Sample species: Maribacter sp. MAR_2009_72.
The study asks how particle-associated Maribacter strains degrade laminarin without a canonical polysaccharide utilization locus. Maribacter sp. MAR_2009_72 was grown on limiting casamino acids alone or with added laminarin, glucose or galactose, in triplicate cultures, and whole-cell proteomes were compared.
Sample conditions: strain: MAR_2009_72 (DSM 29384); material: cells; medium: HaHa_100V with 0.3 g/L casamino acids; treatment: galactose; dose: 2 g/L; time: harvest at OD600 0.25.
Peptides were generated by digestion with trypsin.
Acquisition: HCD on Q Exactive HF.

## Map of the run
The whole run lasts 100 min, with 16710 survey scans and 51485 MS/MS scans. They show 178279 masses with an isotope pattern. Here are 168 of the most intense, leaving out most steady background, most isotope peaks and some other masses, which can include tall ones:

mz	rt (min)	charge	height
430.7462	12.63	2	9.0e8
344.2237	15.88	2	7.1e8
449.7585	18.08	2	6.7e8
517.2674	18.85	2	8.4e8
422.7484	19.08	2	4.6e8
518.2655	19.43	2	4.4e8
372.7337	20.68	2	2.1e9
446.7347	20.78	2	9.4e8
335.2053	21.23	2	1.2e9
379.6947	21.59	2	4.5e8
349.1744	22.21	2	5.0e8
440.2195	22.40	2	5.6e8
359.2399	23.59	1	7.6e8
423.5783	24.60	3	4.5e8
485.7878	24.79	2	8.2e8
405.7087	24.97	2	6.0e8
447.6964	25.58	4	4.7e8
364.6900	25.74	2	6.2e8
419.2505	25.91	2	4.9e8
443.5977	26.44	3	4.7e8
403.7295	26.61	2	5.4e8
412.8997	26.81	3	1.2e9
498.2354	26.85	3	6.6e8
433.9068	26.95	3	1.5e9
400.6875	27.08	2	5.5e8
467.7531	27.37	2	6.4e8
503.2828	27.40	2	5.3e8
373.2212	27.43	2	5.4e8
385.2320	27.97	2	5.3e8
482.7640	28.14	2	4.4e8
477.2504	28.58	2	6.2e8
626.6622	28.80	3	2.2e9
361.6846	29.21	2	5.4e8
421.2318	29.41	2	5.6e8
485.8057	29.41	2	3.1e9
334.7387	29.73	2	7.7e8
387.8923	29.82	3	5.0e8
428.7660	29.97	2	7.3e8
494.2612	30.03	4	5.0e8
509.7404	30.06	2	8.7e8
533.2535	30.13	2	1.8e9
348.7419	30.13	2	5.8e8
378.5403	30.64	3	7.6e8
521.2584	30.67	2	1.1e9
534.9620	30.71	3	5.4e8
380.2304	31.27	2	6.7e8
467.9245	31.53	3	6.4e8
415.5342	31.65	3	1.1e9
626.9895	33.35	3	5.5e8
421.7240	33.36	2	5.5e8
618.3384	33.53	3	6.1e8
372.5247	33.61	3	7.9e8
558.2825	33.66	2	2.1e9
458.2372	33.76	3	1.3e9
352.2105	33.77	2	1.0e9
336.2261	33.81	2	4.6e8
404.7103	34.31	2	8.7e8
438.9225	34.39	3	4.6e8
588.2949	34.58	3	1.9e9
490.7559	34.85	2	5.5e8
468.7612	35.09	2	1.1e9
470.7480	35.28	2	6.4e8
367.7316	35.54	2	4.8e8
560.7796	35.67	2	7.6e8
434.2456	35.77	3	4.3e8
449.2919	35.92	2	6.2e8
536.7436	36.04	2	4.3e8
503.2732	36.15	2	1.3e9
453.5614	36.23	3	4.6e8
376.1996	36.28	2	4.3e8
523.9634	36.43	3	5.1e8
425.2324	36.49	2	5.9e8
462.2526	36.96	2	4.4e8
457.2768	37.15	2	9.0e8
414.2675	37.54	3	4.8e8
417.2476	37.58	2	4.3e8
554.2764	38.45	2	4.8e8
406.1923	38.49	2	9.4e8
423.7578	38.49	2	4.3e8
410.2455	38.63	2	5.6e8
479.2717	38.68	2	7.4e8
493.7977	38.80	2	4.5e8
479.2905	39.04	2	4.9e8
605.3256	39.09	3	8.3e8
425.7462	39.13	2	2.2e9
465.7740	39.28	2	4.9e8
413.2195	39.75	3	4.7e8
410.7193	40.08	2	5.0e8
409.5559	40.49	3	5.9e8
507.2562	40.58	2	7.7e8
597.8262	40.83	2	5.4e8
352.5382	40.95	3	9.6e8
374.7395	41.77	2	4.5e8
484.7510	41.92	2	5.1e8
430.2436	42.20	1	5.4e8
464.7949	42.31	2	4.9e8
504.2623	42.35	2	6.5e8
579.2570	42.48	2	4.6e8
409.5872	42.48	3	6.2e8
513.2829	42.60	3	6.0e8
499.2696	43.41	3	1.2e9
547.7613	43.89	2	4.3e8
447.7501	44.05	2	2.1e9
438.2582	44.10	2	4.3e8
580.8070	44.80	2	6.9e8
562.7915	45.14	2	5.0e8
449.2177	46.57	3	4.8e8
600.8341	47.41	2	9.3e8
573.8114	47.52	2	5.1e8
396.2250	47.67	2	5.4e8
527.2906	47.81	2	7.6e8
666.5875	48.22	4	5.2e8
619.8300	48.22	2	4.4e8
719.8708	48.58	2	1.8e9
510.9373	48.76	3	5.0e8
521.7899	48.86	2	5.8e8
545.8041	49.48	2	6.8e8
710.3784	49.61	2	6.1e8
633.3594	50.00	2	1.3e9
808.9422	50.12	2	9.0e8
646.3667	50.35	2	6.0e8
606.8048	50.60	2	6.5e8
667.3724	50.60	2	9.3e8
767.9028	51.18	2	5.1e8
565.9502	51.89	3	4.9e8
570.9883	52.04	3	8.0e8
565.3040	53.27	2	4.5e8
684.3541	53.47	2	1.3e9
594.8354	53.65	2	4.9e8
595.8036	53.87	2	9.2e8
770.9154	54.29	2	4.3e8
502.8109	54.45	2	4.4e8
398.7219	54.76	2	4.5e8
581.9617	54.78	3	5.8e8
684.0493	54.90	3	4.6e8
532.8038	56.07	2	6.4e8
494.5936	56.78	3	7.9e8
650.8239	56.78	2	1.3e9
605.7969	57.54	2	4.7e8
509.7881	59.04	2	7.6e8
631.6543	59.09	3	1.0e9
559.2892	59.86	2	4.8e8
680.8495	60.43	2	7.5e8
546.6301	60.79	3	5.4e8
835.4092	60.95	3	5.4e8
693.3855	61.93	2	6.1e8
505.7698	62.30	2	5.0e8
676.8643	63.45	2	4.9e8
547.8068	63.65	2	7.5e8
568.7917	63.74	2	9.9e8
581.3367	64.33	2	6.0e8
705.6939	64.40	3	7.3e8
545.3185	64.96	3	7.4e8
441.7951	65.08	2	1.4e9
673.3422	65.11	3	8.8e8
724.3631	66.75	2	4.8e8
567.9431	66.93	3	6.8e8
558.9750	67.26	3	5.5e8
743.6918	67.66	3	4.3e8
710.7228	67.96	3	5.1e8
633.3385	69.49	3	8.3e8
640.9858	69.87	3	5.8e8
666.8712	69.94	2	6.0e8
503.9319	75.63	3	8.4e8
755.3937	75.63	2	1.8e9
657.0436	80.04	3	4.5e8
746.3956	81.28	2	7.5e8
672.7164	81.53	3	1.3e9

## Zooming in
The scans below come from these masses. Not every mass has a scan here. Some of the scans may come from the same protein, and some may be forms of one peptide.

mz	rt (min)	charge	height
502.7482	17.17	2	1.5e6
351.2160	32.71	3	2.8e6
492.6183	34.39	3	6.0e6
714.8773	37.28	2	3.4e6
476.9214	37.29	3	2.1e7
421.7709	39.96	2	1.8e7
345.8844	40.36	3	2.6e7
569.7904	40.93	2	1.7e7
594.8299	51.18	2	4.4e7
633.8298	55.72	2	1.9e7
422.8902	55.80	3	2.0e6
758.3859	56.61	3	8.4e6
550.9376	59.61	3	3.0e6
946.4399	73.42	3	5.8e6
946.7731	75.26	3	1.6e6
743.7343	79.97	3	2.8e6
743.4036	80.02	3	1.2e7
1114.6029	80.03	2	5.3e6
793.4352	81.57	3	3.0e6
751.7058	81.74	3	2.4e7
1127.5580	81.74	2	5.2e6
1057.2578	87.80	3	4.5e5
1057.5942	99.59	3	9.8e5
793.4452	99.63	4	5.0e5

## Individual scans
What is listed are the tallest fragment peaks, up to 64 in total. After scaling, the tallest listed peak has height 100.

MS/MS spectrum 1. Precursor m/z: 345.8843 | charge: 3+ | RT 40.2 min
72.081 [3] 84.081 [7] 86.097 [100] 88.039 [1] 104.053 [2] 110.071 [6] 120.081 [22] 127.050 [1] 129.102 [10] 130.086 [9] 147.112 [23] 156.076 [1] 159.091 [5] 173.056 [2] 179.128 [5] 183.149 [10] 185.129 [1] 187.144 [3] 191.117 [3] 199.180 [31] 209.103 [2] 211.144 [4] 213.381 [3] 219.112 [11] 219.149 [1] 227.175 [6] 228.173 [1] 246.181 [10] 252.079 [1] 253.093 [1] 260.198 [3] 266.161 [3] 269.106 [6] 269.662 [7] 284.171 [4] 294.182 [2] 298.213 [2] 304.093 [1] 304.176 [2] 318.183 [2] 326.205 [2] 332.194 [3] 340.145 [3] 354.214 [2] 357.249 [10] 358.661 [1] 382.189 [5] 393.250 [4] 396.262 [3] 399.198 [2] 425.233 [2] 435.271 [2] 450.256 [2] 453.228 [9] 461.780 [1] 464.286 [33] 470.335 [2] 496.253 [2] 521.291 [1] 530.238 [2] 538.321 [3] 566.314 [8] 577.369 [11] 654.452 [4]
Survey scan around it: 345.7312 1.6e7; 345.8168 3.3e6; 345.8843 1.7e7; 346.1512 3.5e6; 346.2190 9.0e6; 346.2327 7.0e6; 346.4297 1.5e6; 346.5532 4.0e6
Shortlist:
- IMHAILPLK - 0.50
- LMHALLPIK - 0.50
Labelled peaks for the first candidate: 84.081: immonium K-NH3; 86.097: immonium L/I; 104.053: immonium M; 110.071: immonium H; 129.102: y1-H2O; 130.086: y1-NH3; 147.112: y1; 179.128: y3^2; 183.149: int. LP-CO; 185.129: int. AI; 199.180: int. IL-CO; 209.103: int. HA; 211.144: int. LP; 227.175: int. IL; 260.198: y2; 269.106: int. MH; 298.213: int. AIL; 340.145: int. MHA; 357.249: y3; 382.189: b3; 396.262: y7^2; 425.233: a4; 435.271: int. HAIL; 453.228: b4; 461.780: y8^2; 470.335: y4; 566.314: b5; 654.452: y6

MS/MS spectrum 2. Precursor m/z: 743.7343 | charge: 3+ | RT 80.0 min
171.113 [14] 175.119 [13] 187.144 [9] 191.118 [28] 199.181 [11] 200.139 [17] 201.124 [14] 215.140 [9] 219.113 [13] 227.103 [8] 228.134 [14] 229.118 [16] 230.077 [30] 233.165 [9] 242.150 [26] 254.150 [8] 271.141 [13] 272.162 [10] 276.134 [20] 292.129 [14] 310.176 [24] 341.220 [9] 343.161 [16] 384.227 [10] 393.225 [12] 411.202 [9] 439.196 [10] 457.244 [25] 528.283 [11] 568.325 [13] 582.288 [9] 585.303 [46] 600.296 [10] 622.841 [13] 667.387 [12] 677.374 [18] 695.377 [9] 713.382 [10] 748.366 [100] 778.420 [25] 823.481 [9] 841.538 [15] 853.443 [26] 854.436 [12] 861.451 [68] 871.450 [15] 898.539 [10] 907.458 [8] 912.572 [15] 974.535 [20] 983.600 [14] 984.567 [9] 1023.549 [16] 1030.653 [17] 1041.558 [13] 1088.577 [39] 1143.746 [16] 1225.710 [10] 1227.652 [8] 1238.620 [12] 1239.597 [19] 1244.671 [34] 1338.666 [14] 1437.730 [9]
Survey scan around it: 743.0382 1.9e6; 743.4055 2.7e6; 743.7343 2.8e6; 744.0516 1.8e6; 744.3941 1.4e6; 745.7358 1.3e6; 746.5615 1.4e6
Shortlist:
- LQQETLGTLGVNLIYGAFYK with an M+1 precursor - 0.99
Labelled peaks: 171.113: int. LG; 187.144: int. TL-CO; 191.118: int. AF-CO; 200.139: int. NL-CO; 215.140: int. TL; 219.113: int. AF; 228.134: int. NL; 242.150: b2; 254.150: int. TLG-H2O; 271.141: int. GVN; 272.162: int. TLG; 276.134: int. GAF; 292.129: int. YGA; 310.176: y2; 341.220: int. NLI; 384.227: int. LGVN; 439.196: int. YGAF; 457.244: y3; 528.283: y4; 582.288: b5-H2O; 585.303: y5; 600.296: b5; 622.841: y11^2; 695.377: b6-H2O; 713.382: b6; 748.366: y6; 853.443: b8-H2O; 861.451: y7; 871.450: b8; 974.535: y8; 1023.549: b10-H2O; 1041.558: b10; 1088.577: y9; 1244.671: y11

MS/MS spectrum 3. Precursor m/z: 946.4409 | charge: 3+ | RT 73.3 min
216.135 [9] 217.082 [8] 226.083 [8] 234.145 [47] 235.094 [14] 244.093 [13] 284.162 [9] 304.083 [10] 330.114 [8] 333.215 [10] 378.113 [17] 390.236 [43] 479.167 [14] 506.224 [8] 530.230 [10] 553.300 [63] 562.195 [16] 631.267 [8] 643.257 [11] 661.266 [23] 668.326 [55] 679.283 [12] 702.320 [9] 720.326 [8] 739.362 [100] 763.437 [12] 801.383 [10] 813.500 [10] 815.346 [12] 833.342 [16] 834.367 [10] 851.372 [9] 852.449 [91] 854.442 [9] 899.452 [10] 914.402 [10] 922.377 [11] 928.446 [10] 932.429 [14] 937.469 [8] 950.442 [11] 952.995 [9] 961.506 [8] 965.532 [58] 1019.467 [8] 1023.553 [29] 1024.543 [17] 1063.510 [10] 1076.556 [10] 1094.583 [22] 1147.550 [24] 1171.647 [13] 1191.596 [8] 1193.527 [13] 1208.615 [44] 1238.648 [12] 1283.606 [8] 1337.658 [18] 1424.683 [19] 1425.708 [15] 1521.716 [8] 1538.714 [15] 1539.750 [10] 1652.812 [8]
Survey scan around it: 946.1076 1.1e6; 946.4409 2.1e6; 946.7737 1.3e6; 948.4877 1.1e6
Shortlist:
- MMDTTVTAVSFNNSENELLADYGVSK with an M+1 precursor - 0.95
Labelled peaks: 216.135: y2-H2O; 217.082: int. DT; 226.083: int. EN-H2O; 234.145: y2; 235.094: a2; 244.093: int. EN; 333.215: y3; 378.113: b3; 390.236: y4; 479.167: b4; 553.300: y5; 562.195: b5-H2O; 661.266: b6-H2O; 668.326: y6; 679.283: b6; 739.362: y7; 833.342: b8-H2O; 851.372: b8; 852.449: y8; 932.429: b9-H2O; 950.442: b9; 965.532: y9; 1019.467: b10-H2O; 1076.556: y10-H2O; 1094.583: y10; 1191.596: y11-NH3; 1208.615: y11; 1337.658: y12; 1424.683: y13; 1521.716: y14-NH3; 1538.714: y14

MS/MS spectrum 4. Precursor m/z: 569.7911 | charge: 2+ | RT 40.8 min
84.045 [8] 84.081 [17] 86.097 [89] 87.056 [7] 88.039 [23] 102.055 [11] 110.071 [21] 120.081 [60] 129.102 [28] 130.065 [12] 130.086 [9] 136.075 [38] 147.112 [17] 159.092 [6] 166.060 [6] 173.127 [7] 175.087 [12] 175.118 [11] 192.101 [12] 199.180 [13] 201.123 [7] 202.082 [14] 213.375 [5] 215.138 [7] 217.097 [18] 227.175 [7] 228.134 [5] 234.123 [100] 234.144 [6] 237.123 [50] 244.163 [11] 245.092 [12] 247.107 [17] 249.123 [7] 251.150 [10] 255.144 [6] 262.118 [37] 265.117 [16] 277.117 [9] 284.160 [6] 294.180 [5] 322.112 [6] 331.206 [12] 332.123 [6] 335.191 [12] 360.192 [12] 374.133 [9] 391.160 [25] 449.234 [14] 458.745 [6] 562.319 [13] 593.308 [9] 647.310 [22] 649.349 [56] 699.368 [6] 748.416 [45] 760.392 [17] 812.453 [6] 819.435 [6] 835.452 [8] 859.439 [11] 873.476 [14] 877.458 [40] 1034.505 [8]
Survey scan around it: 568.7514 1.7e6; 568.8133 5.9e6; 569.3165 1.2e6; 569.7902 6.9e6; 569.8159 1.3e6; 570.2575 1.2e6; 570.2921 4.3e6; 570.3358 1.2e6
Shortlist:
- NFEVSLNTSK - 0.99
Labelled peaks: 84.045: immonium E-H2O; 84.081: immonium K-NH3; 86.097: immonium L/I; 87.056: a1; 102.055: immonium E; 120.081: immonium F; 129.102: y1-H2O; 130.086: y1-NH3; 147.112: y1; 173.127: int. SL-CO; 201.123: int. SL; 228.134: int. LN; 234.123: a2; 234.144: y2; 245.092: b2-NH3; 249.123: int. FE-CO; 262.118: b2; 277.117: int. FE; 335.191: y3; 374.133: b3-NH3; 391.160: b3; 449.234: y4; 562.319: y5; 649.349: y6; 748.416: y7; 877.458: y8

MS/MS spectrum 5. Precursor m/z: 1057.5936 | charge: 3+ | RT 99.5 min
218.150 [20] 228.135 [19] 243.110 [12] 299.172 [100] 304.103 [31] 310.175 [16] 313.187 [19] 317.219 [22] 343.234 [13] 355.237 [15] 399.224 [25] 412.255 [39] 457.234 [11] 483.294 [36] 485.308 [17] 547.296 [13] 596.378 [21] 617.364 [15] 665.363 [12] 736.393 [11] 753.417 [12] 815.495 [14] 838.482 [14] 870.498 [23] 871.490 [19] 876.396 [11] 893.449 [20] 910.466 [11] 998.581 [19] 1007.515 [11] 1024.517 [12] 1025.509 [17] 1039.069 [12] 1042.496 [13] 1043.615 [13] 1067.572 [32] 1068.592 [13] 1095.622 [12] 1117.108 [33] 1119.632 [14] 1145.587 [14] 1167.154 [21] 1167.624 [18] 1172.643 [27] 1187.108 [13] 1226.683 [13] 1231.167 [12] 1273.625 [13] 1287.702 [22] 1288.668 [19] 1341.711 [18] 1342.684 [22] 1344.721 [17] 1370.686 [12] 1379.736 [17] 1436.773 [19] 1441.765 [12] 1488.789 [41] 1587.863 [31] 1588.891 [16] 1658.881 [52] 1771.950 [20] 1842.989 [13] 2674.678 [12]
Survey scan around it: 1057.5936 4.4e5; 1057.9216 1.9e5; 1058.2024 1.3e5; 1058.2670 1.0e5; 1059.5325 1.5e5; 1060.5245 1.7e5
Shortlist:
- AVQIALNQVVGAYAIAVFDVEKPDEIVVAK with an M+1 precursor - 0.98
Labelled peaks: 218.150: y2; 228.135: int. VQ; 243.110: int. NQ; 299.172: b3; 313.187: int. QIA; 317.219: y3; 355.237: int. AIAV; 412.255: b4; 483.294: b5; 596.378: b6; 736.393: y13-NH3^2; 838.482: b8; 870.498: y8; 998.581: y9; 1039.069: y19^2; 1067.572: y20^2; 1117.108: y21^2; 1226.683: y11; 1287.702: y24^2; 1341.711: y12; 1379.736: y26^2; 1488.789: y13; 1587.863: y14; 1658.881: y15; 1771.950: y16; 1842.989: y17

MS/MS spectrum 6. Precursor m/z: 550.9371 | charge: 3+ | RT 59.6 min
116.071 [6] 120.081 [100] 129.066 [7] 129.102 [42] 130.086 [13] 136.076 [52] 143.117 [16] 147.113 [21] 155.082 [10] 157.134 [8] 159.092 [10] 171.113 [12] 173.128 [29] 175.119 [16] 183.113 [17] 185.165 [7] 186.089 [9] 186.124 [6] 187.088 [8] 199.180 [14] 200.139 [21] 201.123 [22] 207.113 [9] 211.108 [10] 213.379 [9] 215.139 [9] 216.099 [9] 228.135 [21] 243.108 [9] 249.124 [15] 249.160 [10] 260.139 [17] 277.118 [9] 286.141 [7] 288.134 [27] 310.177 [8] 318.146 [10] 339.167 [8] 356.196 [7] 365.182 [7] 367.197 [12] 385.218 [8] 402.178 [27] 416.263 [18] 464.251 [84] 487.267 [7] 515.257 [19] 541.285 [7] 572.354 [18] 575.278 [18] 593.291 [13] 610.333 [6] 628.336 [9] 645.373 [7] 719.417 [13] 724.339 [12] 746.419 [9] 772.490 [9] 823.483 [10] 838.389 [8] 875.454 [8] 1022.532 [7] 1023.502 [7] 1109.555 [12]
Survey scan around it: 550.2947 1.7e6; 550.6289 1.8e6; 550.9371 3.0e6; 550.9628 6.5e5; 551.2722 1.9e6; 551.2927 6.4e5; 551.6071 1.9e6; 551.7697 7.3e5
Shortlist:
- TWNLLANNMEPGYK - 0.99
Labelled peaks: 129.102: y1-H2O; 130.086: y1-NH3; 136.076: immonium Y; 147.113: y1; 159.092: immonium W; 260.139: a2; 288.134: b2; 310.177: y2; 318.146: int. PGY; 367.197: y3; 402.178: b3; 464.251: y4; 487.267: a4; 515.257: b4; 575.278: y5-H2O; 593.291: y5; 610.333: b5-H2O; 628.336: b5; 724.339: y6; 838.389: y7

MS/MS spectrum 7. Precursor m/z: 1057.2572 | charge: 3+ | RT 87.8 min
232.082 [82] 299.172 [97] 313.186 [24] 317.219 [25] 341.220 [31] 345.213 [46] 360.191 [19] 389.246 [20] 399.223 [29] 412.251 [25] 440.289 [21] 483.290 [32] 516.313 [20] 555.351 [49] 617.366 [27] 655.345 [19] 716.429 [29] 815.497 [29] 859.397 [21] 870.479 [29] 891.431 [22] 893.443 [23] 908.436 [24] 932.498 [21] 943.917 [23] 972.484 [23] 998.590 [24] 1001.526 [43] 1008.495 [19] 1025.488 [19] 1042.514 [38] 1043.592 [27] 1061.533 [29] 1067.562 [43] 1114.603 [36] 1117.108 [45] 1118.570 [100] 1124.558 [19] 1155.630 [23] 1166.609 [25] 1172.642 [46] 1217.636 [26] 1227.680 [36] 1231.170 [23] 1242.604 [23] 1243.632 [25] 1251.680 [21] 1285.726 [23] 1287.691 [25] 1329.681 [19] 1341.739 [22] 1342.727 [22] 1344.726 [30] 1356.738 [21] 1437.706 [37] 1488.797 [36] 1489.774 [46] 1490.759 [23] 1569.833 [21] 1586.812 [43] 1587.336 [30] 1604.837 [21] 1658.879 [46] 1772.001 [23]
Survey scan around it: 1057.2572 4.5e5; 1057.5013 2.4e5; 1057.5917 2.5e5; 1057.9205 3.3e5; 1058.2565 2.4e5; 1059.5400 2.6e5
Shortlist:
- AVQIALNQVVGAYAIAVFDVEKPDEIVVAK - 0.90
Labelled peaks: 299.172: b3; 313.186: int. QIA; 317.219: y3; 341.220: int. VQI; 412.251: b4; 483.290: b5; 870.479: y8; 998.590: y9; 1067.562: y20^2; 1117.108: y21^2; 1287.691: y24^2; 1341.739: y12; 1488.797: y13; 1569.833: y14-H2O; 1658.879: y15; 1772.001: y16

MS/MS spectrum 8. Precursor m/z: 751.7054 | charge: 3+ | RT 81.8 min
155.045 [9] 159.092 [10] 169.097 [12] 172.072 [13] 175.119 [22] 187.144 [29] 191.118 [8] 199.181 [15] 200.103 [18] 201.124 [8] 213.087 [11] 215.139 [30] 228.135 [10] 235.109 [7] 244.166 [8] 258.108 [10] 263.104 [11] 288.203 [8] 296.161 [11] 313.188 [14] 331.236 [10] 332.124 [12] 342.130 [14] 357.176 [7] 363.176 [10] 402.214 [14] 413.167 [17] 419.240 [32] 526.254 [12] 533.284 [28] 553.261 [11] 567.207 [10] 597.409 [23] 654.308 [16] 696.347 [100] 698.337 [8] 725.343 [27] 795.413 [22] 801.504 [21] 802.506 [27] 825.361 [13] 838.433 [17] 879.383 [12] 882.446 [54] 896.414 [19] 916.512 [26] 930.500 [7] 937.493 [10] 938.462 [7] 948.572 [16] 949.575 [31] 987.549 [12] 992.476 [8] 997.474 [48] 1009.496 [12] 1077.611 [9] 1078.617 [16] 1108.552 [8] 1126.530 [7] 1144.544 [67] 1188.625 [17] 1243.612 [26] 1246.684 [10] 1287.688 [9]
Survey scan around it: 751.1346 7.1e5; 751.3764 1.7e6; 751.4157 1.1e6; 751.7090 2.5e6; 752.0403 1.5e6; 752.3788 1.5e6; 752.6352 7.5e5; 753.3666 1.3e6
Shortlist:
- GNPDEALQALVFDSVYNPFR with an M+1 precursor - 0.99
Labelled peaks: 155.045: b2-NH3; 172.072: b2; 175.119: y1; 200.103: int. QA; 213.087: int. PD; 235.109: int. FD-CO; 263.104: int. FD; 313.188: int. ALQ; 342.130: int. PDE; 402.214: y3-NH3; 413.167: int. PDEA; 419.240: y3; 526.254: int. PDEAL; 533.284: y4; 567.207: b6-NH3; 654.308: int. PDEALQ; 696.347: y5; 795.413: y6; 879.383: b9-NH3; 882.446: y7; 896.414: b9; 997.474: y8; 1009.496: b10; 1126.530: y9-H2O; 1144.544: y9; 1243.612: y10

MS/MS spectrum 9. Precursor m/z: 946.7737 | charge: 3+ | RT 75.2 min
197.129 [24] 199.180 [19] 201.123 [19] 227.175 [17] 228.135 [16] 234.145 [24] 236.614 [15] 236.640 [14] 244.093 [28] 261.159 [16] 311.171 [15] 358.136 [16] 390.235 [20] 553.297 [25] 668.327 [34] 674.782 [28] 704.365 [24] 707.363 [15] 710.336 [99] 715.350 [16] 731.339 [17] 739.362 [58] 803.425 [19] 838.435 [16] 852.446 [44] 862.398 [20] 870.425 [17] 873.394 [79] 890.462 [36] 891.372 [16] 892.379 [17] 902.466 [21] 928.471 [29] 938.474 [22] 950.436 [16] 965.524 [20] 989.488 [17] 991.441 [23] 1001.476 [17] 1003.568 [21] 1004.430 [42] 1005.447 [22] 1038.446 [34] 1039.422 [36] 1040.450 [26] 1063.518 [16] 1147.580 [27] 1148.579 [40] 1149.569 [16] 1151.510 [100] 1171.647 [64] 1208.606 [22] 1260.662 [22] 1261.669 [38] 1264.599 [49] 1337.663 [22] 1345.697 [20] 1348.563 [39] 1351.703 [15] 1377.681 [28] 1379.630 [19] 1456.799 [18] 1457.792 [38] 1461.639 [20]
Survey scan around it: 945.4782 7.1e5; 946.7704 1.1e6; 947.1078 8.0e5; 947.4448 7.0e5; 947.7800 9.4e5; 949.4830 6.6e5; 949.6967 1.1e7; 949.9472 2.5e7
Shortlist:
- MMDTTVTAVSFNNSENELLADYGVSK with an M+2 precursor - 0.80
- MMDTTVTAVSFN[Deamidated]NSENELLADYGVSK with an M+1 precursor - 0.05
Labelled peaks for the first candidate: 234.145: y2; 390.235: y4; 553.297: y5; 668.327: y6; 739.362: y7; 852.446: y8; 950.436: b9; 965.524: y9; 1208.606: y11; 1337.663: y12

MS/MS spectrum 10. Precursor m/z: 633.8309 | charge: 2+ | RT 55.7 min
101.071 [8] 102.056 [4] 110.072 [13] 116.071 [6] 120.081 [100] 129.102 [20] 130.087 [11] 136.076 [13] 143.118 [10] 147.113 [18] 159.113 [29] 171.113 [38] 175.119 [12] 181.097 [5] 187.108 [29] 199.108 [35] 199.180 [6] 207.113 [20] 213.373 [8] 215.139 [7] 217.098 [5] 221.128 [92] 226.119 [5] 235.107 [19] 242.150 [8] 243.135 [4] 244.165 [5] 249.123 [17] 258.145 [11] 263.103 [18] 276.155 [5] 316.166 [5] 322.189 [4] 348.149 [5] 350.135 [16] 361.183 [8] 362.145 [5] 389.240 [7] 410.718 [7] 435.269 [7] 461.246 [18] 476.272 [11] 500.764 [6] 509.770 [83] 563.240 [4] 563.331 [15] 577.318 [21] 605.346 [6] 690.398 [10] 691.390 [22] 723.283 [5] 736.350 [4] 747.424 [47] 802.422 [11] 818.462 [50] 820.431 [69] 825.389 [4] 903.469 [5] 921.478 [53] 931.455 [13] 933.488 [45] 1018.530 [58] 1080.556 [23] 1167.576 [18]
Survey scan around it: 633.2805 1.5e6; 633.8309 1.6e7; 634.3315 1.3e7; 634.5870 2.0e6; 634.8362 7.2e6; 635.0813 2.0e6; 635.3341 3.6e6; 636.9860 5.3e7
Shortlist:
- VSFDAGLTSLEK - 0.99
Labelled peaks: 102.056: immonium E; 120.081: immonium F; 129.102: y1-H2O; 130.087: y1-NH3; 147.113: y1; 159.113: a2; 187.108: b2; 242.150: int. AGL; 258.145: y2-H2O; 276.155: y2; 316.166: b3-H2O; 350.135: int. SFD; 389.240: y3; 476.272: y4; 577.318: y5; 690.398: y6; 747.424: y7; 818.462: y8; 933.488: y9; 1080.556: y10

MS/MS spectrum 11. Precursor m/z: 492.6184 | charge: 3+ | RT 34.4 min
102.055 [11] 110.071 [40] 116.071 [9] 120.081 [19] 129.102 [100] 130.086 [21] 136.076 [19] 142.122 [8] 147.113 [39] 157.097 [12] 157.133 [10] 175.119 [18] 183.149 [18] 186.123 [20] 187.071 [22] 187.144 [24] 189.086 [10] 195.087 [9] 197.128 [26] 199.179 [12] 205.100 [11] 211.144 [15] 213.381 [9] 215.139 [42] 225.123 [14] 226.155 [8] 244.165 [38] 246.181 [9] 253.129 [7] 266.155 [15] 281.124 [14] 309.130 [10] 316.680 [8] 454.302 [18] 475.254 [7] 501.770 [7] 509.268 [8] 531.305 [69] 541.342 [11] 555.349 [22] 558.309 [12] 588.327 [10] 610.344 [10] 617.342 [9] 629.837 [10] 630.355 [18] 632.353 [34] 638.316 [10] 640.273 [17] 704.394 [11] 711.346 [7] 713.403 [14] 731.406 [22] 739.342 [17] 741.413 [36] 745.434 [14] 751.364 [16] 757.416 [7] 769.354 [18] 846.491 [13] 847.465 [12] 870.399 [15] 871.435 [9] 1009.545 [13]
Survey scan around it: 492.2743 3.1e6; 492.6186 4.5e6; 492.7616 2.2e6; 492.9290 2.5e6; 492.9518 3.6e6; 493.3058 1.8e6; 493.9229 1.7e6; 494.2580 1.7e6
Shortlist:
- AGKPLYTITPMKR - 0.99
Labelled peaks: 120.081: b3-H2O^2; 136.076: immonium Y; 175.119: y1; 266.155: y4^2; 316.680: y5^2; 475.254: int. PLYT; 531.305: y4; 610.344: y10^2; 630.355: b6; 632.353: y5; 713.403: b7-H2O; 731.406: b7; 745.434: y6; 846.491: y7; 1009.545: y8

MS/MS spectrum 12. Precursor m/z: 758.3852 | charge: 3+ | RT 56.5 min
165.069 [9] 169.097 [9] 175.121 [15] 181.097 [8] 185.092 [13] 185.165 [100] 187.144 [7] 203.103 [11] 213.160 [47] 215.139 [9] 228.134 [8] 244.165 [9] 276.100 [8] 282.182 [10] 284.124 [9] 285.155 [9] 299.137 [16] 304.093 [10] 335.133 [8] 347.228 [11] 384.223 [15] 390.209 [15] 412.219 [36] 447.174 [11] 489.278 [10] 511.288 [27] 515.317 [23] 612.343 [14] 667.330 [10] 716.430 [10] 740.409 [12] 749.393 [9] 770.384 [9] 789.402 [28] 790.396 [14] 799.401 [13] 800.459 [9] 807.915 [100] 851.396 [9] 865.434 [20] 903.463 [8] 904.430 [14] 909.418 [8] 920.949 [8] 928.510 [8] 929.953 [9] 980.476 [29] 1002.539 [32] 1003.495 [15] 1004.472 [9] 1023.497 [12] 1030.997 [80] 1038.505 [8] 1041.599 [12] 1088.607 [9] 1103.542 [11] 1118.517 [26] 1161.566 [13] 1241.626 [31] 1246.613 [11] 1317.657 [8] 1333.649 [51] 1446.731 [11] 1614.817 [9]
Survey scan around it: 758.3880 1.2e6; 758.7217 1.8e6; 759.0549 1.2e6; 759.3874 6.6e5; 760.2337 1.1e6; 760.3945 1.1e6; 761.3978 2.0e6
Shortlist:
- VITTEDPAISKDVDNWVTNR - 0.99
Labelled peaks: 169.097: int. PA; 175.121: y1; 185.092: int. TT-H2O; 185.165: a2; 187.144: int. IT-CO; 203.103: int. TT; 213.160: b2; 215.139: int. IT; 282.182: int. PAI; 284.124: int. DPA; 390.209: y3; 447.174: int. TTED; 489.278: y4; 667.330: y11^2; 789.402: y6; 799.401: y14-NH3^2; 807.915: y14^2; 865.434: y15^2; 904.430: y7; 920.949: y16-H2O^2; 929.953: y16^2; 980.476: y17^2; 1003.495: y8; 1030.997: y18^2; 1118.517: y9; 1246.613: y10; 1333.649: y11; 1446.731: y12; 1614.817: y14

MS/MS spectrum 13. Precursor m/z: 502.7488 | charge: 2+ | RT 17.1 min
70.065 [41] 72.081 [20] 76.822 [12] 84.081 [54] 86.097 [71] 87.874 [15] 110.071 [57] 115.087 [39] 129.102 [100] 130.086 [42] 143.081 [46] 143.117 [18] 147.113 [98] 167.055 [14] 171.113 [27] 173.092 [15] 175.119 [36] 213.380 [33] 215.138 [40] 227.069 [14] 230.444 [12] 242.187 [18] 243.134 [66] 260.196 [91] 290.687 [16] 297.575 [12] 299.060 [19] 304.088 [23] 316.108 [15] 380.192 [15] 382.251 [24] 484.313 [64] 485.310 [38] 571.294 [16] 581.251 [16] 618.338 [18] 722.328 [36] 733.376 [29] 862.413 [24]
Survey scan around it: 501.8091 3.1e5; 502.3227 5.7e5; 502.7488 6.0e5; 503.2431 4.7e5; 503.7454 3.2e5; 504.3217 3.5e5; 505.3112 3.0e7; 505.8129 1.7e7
Shortlist:
- AAEDAAETVK - 0.85
Labelled peaks: 72.081: immonium V; 84.081: immonium K-NH3; 115.087: a2; 129.102: y1-H2O; 130.086: y1-NH3; 143.081: b2; 147.113: y1; 618.338: y6; 733.376: y7; 862.413: y8

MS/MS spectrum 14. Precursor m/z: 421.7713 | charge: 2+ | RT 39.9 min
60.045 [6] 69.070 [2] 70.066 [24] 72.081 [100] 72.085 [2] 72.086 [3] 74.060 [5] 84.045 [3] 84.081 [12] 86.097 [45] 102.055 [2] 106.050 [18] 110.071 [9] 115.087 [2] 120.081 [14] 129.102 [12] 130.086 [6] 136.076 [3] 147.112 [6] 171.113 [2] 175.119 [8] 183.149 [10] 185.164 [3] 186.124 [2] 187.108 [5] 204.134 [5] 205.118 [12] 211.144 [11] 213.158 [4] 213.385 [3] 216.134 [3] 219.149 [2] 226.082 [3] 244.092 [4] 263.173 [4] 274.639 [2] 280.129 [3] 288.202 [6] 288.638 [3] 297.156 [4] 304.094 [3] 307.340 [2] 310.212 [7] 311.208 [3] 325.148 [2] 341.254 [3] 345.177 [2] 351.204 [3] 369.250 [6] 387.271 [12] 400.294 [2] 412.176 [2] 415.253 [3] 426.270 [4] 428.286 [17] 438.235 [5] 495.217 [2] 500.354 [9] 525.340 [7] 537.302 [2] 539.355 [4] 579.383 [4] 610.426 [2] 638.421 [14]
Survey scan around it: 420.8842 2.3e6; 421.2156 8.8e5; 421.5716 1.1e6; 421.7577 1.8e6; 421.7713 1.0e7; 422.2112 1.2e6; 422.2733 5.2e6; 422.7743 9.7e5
Shortlist: no reliable match

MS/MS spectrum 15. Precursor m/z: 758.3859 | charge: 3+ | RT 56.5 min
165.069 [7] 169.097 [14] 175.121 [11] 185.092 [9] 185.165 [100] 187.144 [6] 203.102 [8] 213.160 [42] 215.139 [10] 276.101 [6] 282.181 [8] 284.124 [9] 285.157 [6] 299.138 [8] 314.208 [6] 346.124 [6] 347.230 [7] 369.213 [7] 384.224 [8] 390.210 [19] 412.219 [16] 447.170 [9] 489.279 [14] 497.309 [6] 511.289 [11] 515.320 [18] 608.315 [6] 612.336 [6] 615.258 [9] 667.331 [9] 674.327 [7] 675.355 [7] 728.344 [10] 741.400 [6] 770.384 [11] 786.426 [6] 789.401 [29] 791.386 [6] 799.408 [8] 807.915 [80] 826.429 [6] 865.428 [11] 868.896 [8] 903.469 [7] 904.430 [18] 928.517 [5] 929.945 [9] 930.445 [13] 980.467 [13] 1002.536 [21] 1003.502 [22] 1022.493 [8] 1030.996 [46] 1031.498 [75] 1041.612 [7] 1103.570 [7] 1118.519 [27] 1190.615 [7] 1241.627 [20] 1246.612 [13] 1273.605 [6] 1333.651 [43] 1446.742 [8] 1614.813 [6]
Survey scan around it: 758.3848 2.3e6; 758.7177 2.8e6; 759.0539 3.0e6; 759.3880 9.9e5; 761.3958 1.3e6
Same precursor as scan 12 and at about the same time. Recurring here: that scan's y11^2, y12, y14, y14^2, y15^2, y16^2, y17^2 and y18^2.
Shortlist:
- VITTEDPAISKDVDNWVTNR - 0.99
Labelled peaks: 169.097: int. PA; 175.121: y1; 185.092: int. TT-H2O; 185.165: a2; 187.144: int. IT-CO; 203.102: int. TT; 213.160: b2; 215.139: int. IT; 282.181: int. PAI; 284.124: int. DPA; 314.208: b3; 346.124: int. TED; 369.213: int. PAIS; 390.210: y3; 447.170: int. TTED; 489.279: y4; 497.309: int. PAISK; 612.336: int. PAISKD; 667.331: y11^2; 675.355: y5; 789.401: y6; 791.386: b15-NH3^2; 799.408: y14-NH3^2; 807.915: y14^2; 865.428: y15^2; 904.430: y7; 929.945: y16^2; 930.445: y16^2+i; 980.467: y17^2; 1003.502: y8; 1022.493: y18-NH3^2; 1030.996: y18^2; 1031.498: y18^2+i; 1118.519: y9; 1246.612: y10; 1333.651: y11; 1446.742: y12; 1614.813: y14

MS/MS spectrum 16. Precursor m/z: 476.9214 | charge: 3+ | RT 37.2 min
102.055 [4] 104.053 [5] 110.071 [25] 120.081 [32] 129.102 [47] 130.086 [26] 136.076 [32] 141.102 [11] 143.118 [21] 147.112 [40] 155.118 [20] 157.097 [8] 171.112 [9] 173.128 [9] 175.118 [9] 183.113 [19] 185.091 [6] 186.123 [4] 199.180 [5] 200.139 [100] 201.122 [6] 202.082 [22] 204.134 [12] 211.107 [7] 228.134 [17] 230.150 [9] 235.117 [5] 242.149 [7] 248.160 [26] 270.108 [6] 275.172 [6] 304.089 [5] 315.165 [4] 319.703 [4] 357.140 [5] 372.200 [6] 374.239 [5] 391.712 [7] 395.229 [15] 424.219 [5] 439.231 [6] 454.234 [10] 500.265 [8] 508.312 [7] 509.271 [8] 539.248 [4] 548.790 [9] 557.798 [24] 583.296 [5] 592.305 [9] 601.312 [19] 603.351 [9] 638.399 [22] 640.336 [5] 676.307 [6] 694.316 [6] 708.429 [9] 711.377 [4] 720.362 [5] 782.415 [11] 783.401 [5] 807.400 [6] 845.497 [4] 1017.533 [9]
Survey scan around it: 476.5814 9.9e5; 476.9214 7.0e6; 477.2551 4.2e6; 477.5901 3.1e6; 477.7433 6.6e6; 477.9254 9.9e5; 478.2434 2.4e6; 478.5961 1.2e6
Shortlist:
- NISPGDHTVIFTK - 0.99
Labelled peaks: 110.071: immonium H; 120.081: immonium F; 129.102: y1-H2O; 130.086: y1-NH3; 147.112: y1; 157.097: int. SP-CO; 173.128: int. IS-CO; 183.113: int. IS-H2O; 185.091: int. SP; 200.139: a2; 201.122: int. IS; 211.107: b2-NH3; 228.134: b2; 230.150: y2-H2O; 248.160: y2; 270.108: int. PGD; 315.165: b3; 357.140: int. SPGD; 372.200: y10^3; 395.229: y3; 500.265: y9-H2O^2; 508.312: y4; 509.271: y9^2; 548.790: y10-H2O^2; 557.798: y10^2; 592.305: y11-H2O^2; 601.312: y11^2; 708.429: y6; 1017.533: y9

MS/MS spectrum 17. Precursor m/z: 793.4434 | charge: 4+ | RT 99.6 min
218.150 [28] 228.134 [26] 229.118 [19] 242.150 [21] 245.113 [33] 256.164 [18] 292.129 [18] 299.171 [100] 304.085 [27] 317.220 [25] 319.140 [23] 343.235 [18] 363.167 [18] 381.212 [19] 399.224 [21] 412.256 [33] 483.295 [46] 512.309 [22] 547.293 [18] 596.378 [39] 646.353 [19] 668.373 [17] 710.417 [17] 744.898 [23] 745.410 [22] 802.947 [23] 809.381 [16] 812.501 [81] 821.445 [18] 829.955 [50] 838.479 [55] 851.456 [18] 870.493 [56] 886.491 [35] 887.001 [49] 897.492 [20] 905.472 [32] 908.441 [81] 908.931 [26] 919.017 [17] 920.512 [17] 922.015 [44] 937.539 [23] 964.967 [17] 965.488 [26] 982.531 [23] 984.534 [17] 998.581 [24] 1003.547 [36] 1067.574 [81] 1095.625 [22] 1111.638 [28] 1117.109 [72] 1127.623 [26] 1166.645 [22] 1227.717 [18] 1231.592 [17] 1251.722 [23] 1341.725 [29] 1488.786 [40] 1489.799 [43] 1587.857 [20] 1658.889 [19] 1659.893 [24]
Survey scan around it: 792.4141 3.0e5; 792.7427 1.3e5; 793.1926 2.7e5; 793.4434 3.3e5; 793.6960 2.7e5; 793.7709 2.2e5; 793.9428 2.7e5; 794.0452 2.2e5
Shortlist:
- AVQIALNQVVGAYAIAVFDVEKPDEIVVAK with an M+1 precursor - 0.99
Labelled peaks: 218.150: y2; 228.134: int. VQ; 229.118: int. VE; 242.150: int. QI; 256.164: int. VVG; 292.129: int. GAY; 299.171: b3; 317.220: y3; 363.167: int. GAYA; 412.256: b4; 483.295: b5; 596.378: b6; 710.417: b7; 744.898: y13^2; 821.445: b8-NH3; 829.955: y15^2; 838.479: b8; 870.493: y8; 886.491: y16^2; 920.512: b9-NH3; 922.015: y17^2; 937.539: b9; 998.581: y9; 1003.547: y18^2; 1067.574: y20^2; 1117.109: y21^2; 1127.623: y10; 1166.645: y22^2; 1341.725: y12; 1488.786: y13; 1489.799: y13+i; 1587.857: y14; 1658.889: y15; 1659.893: y15+i

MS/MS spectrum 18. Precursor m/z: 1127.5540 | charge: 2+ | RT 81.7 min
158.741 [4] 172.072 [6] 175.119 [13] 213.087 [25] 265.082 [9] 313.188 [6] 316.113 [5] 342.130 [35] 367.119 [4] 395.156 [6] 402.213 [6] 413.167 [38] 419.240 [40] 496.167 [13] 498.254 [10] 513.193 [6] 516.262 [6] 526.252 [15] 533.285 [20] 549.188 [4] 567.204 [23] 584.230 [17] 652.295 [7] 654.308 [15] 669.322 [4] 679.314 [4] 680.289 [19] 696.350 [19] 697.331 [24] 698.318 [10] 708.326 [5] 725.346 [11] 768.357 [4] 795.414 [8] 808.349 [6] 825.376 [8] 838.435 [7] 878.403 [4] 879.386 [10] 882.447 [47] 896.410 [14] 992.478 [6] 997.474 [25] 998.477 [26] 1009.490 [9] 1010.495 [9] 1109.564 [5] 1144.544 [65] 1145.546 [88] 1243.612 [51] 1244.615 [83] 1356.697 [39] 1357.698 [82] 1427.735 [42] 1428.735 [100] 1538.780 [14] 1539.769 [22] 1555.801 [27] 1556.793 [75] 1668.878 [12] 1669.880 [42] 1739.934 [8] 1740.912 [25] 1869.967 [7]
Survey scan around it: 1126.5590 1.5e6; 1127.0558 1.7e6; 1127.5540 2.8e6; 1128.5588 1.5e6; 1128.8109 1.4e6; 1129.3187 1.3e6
Shortlist:
- GNPDEALQALVFDSVYNPFR with an M+2 precursor - 0.99
Labelled peaks: 172.072: b2; 175.119: y1; 213.087: int. PD; 313.188: int. ALQ; 316.113: int. DEA; 342.130: int. PDE; 402.213: y3-NH3; 413.167: int. PDEA; 419.240: y3; 496.167: b5-NH3; 513.193: b5; 516.262: y4-NH3; 526.252: int. PDEAL; 533.285: y4; 567.204: b6-NH3; 584.230: b6; 654.308: int. PDEALQ; 680.289: b7-NH3; 696.350: y5; 795.414: y6; 808.349: b8-NH3; 825.376: b8; 878.403: b9-H2O; 879.386: b9-NH3; 882.447: y7; 896.410: b9; 997.474: y8; 998.477: y8+i; 1009.490: b10; 1010.495: b10+i; 1144.544: y9; 1145.546: y9+i; 1243.612: y10; 1244.615: y10+i; 1356.697: y11; 1357.698: y11+i; 1427.735: y12; 1428.735: y12+i; 1538.780: y13-NH3; 1555.801: y13; 1556.793: y13+i; 1668.878: y14; 1669.880: y14+i

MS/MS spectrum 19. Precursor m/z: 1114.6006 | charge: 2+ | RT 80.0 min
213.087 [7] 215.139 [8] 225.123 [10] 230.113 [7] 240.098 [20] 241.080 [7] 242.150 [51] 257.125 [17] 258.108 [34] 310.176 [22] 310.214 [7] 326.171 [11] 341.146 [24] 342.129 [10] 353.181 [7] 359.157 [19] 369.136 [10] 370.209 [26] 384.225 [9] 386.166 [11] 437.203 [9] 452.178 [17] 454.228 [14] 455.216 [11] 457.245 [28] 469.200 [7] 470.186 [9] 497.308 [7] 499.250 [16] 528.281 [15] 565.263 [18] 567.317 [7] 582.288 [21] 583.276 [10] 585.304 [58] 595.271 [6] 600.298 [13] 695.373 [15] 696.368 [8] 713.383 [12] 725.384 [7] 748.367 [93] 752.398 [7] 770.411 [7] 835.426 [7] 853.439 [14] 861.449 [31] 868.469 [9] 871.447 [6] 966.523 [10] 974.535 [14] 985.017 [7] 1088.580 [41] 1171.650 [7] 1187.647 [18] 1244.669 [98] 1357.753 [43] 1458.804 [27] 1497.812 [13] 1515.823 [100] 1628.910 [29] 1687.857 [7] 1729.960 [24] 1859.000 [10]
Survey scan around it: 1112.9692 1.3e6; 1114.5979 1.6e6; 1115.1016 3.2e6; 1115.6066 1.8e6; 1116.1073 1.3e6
Shortlist:
- LQQETLGTLGVNLIYGAFYK - 0.99
Labelled peaks: 215.139: int. TL; 225.123: b2-NH3; 230.113: int. QE-CO; 240.098: int. QE-H2O; 242.150: b2; 257.125: int. QQ; 258.108: int. QE; 310.176: y2; 341.146: int. QET-H2O; 353.181: b3-NH3; 359.157: int. QET; 370.209: b3; 384.225: int. LGVN; 386.166: int. QQE; 457.245: y3; 499.250: b4; 528.281: y4; 582.288: b5-H2O; 583.276: b5-NH3; 585.304: y5; 600.298: b5; 695.373: b6-H2O; 713.383: b6; 748.367: y6; 752.398: b7-H2O; 770.411: b7; 853.439: b8-H2O; 861.449: y7; 871.447: b8; 966.523: b9-H2O; 974.535: y8; 985.017: y18-H2O^2; 1088.580: y9; 1187.647: y10; 1244.669: y11; 1357.753: y12; 1458.804: y13; 1497.812: y14-H2O; 1515.823: y14; 1628.910: y15; 1729.960: y16; 1859.000: y17

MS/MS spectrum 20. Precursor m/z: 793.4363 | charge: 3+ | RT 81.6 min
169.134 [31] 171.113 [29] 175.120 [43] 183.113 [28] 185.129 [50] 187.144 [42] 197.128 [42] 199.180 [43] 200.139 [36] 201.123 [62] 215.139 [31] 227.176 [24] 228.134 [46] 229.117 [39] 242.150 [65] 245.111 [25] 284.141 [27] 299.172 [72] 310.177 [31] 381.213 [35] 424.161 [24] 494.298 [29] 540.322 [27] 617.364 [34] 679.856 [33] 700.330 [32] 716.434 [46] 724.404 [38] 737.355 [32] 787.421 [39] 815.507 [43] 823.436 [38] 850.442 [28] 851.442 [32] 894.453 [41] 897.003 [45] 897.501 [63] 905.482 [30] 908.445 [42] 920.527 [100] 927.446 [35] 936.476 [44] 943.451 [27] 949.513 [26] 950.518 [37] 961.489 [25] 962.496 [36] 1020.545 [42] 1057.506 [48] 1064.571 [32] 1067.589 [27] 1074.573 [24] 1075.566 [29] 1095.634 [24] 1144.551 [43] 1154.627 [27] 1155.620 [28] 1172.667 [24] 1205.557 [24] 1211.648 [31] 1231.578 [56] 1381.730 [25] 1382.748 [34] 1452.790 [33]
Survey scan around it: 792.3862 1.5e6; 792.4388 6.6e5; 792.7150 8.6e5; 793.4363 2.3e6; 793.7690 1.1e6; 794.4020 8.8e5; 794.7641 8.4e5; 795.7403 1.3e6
Shortlist:
- QWGNVGGLIAGLFKEDYALIGR with an M+1 precursor - 0.70
Labelled peaks: 175.120: y1; 787.421: precursor-NH3^3; 897.003: y17^2; 897.501: y17^2+i; 936.476: y8; 1064.571: y9; 1211.648: y10; 1381.730: y12; 1452.790: y13

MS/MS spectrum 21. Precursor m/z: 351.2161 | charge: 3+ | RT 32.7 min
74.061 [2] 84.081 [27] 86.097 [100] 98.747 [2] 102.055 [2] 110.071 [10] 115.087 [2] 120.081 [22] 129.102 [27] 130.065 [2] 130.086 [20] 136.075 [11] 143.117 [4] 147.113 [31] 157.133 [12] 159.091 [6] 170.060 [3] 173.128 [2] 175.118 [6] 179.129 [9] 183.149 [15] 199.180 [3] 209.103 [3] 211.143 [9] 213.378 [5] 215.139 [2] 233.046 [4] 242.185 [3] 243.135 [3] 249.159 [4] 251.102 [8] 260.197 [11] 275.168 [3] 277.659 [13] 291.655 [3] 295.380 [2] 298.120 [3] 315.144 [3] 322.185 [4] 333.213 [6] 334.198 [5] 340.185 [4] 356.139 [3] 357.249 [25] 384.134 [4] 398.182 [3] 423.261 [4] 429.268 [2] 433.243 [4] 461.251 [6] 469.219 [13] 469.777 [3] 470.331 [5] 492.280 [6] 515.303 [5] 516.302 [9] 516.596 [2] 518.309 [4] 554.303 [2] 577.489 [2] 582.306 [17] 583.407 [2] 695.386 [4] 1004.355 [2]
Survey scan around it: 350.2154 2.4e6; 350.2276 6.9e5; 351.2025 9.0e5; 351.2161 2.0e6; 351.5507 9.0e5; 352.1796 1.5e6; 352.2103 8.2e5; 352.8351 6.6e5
Shortlist:
- IM[Oxidation]HAILPLK - 0.50
- LM[Oxidation]HALLPIK - 0.50
Labelled peaks for the first candidate: 74.061: y1^2; 84.081: immonium K-NH3; 86.097: immonium L/I; 110.071: immonium H; 129.102: y1-H2O; 130.086: y1-NH3; 147.113: y1; 179.129: y3^2; 183.149: int. LP-CO; 209.103: int. HA; 211.143: int. LP; 242.185: y2-H2O; 260.197: y2; 291.655: b5^2; 322.185: int. HAI; 356.139: int. M[Oxidation]HA; 357.249: y3; 398.182: b3; 469.219: b4; 469.777: y8^2; 470.331: y4; 518.309: b5-CH4SO; 582.306: b5; 583.407: y5; 695.386: b6

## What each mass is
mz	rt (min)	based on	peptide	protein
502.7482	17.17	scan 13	AAEDAAETVK	-
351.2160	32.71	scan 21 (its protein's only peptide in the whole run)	IM[Oxidation]HAILPLK (I or L uncertain)	MIP/aquaporin family protein (A0ABU7IXG6) (rests on one peptide)
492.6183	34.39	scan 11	AGKPLYTITPMKR	-
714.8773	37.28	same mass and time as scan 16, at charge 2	NISPGDHTVIFTK	-
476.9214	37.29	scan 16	NISPGDHTVIFTK	-
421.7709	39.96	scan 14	not assigned	-
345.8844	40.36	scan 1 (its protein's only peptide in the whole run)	IMHAILPLK (I or L uncertain)	MIP/aquaporin family protein (A0ABU7IXG6) (rests on one peptide)
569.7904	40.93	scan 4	NFEVSLNTSK	-
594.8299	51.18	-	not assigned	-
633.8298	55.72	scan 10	VSFDAGLTSLEK	-
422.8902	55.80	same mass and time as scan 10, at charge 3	VSFDAGLTSLEK	-
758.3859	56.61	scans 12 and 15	VITTEDPAISKDVDNWVTNR	-
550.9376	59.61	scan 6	TWNLLANNMEPGYK	-
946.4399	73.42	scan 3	MMDTTVTAVSFNNSENELLADYGVSK with an M+1 precursor	-
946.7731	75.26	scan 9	MMDTTVTAVSFNNSENELLADYGVSK with an M+2 precursor (uncertain)	-
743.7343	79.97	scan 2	LQQETLGTLGVNLIYGAFYK with an M+1 precursor	-
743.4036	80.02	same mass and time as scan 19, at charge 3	LQQETLGTLGVNLIYGAFYK	-
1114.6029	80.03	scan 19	LQQETLGTLGVNLIYGAFYK	-
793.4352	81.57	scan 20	QWGNVGGLIAGLFKEDYALIGR with an M+1 precursor (uncertain)	-
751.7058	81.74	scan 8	GNPDEALQALVFDSVYNPFR with an M+1 precursor	-
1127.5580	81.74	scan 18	GNPDEALQALVFDSVYNPFR with an M+2 precursor	-
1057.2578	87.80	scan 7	AVQIALNQVVGAYAIAVFDVEKPDEIVVAK	-
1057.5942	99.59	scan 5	AVQIALNQVVGAYAIAVFDVEKPDEIVVAK with an M+1 precursor	-
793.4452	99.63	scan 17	AVQIALNQVVGAYAIAVFDVEKPDEIVVAK with an M+1 precursor	-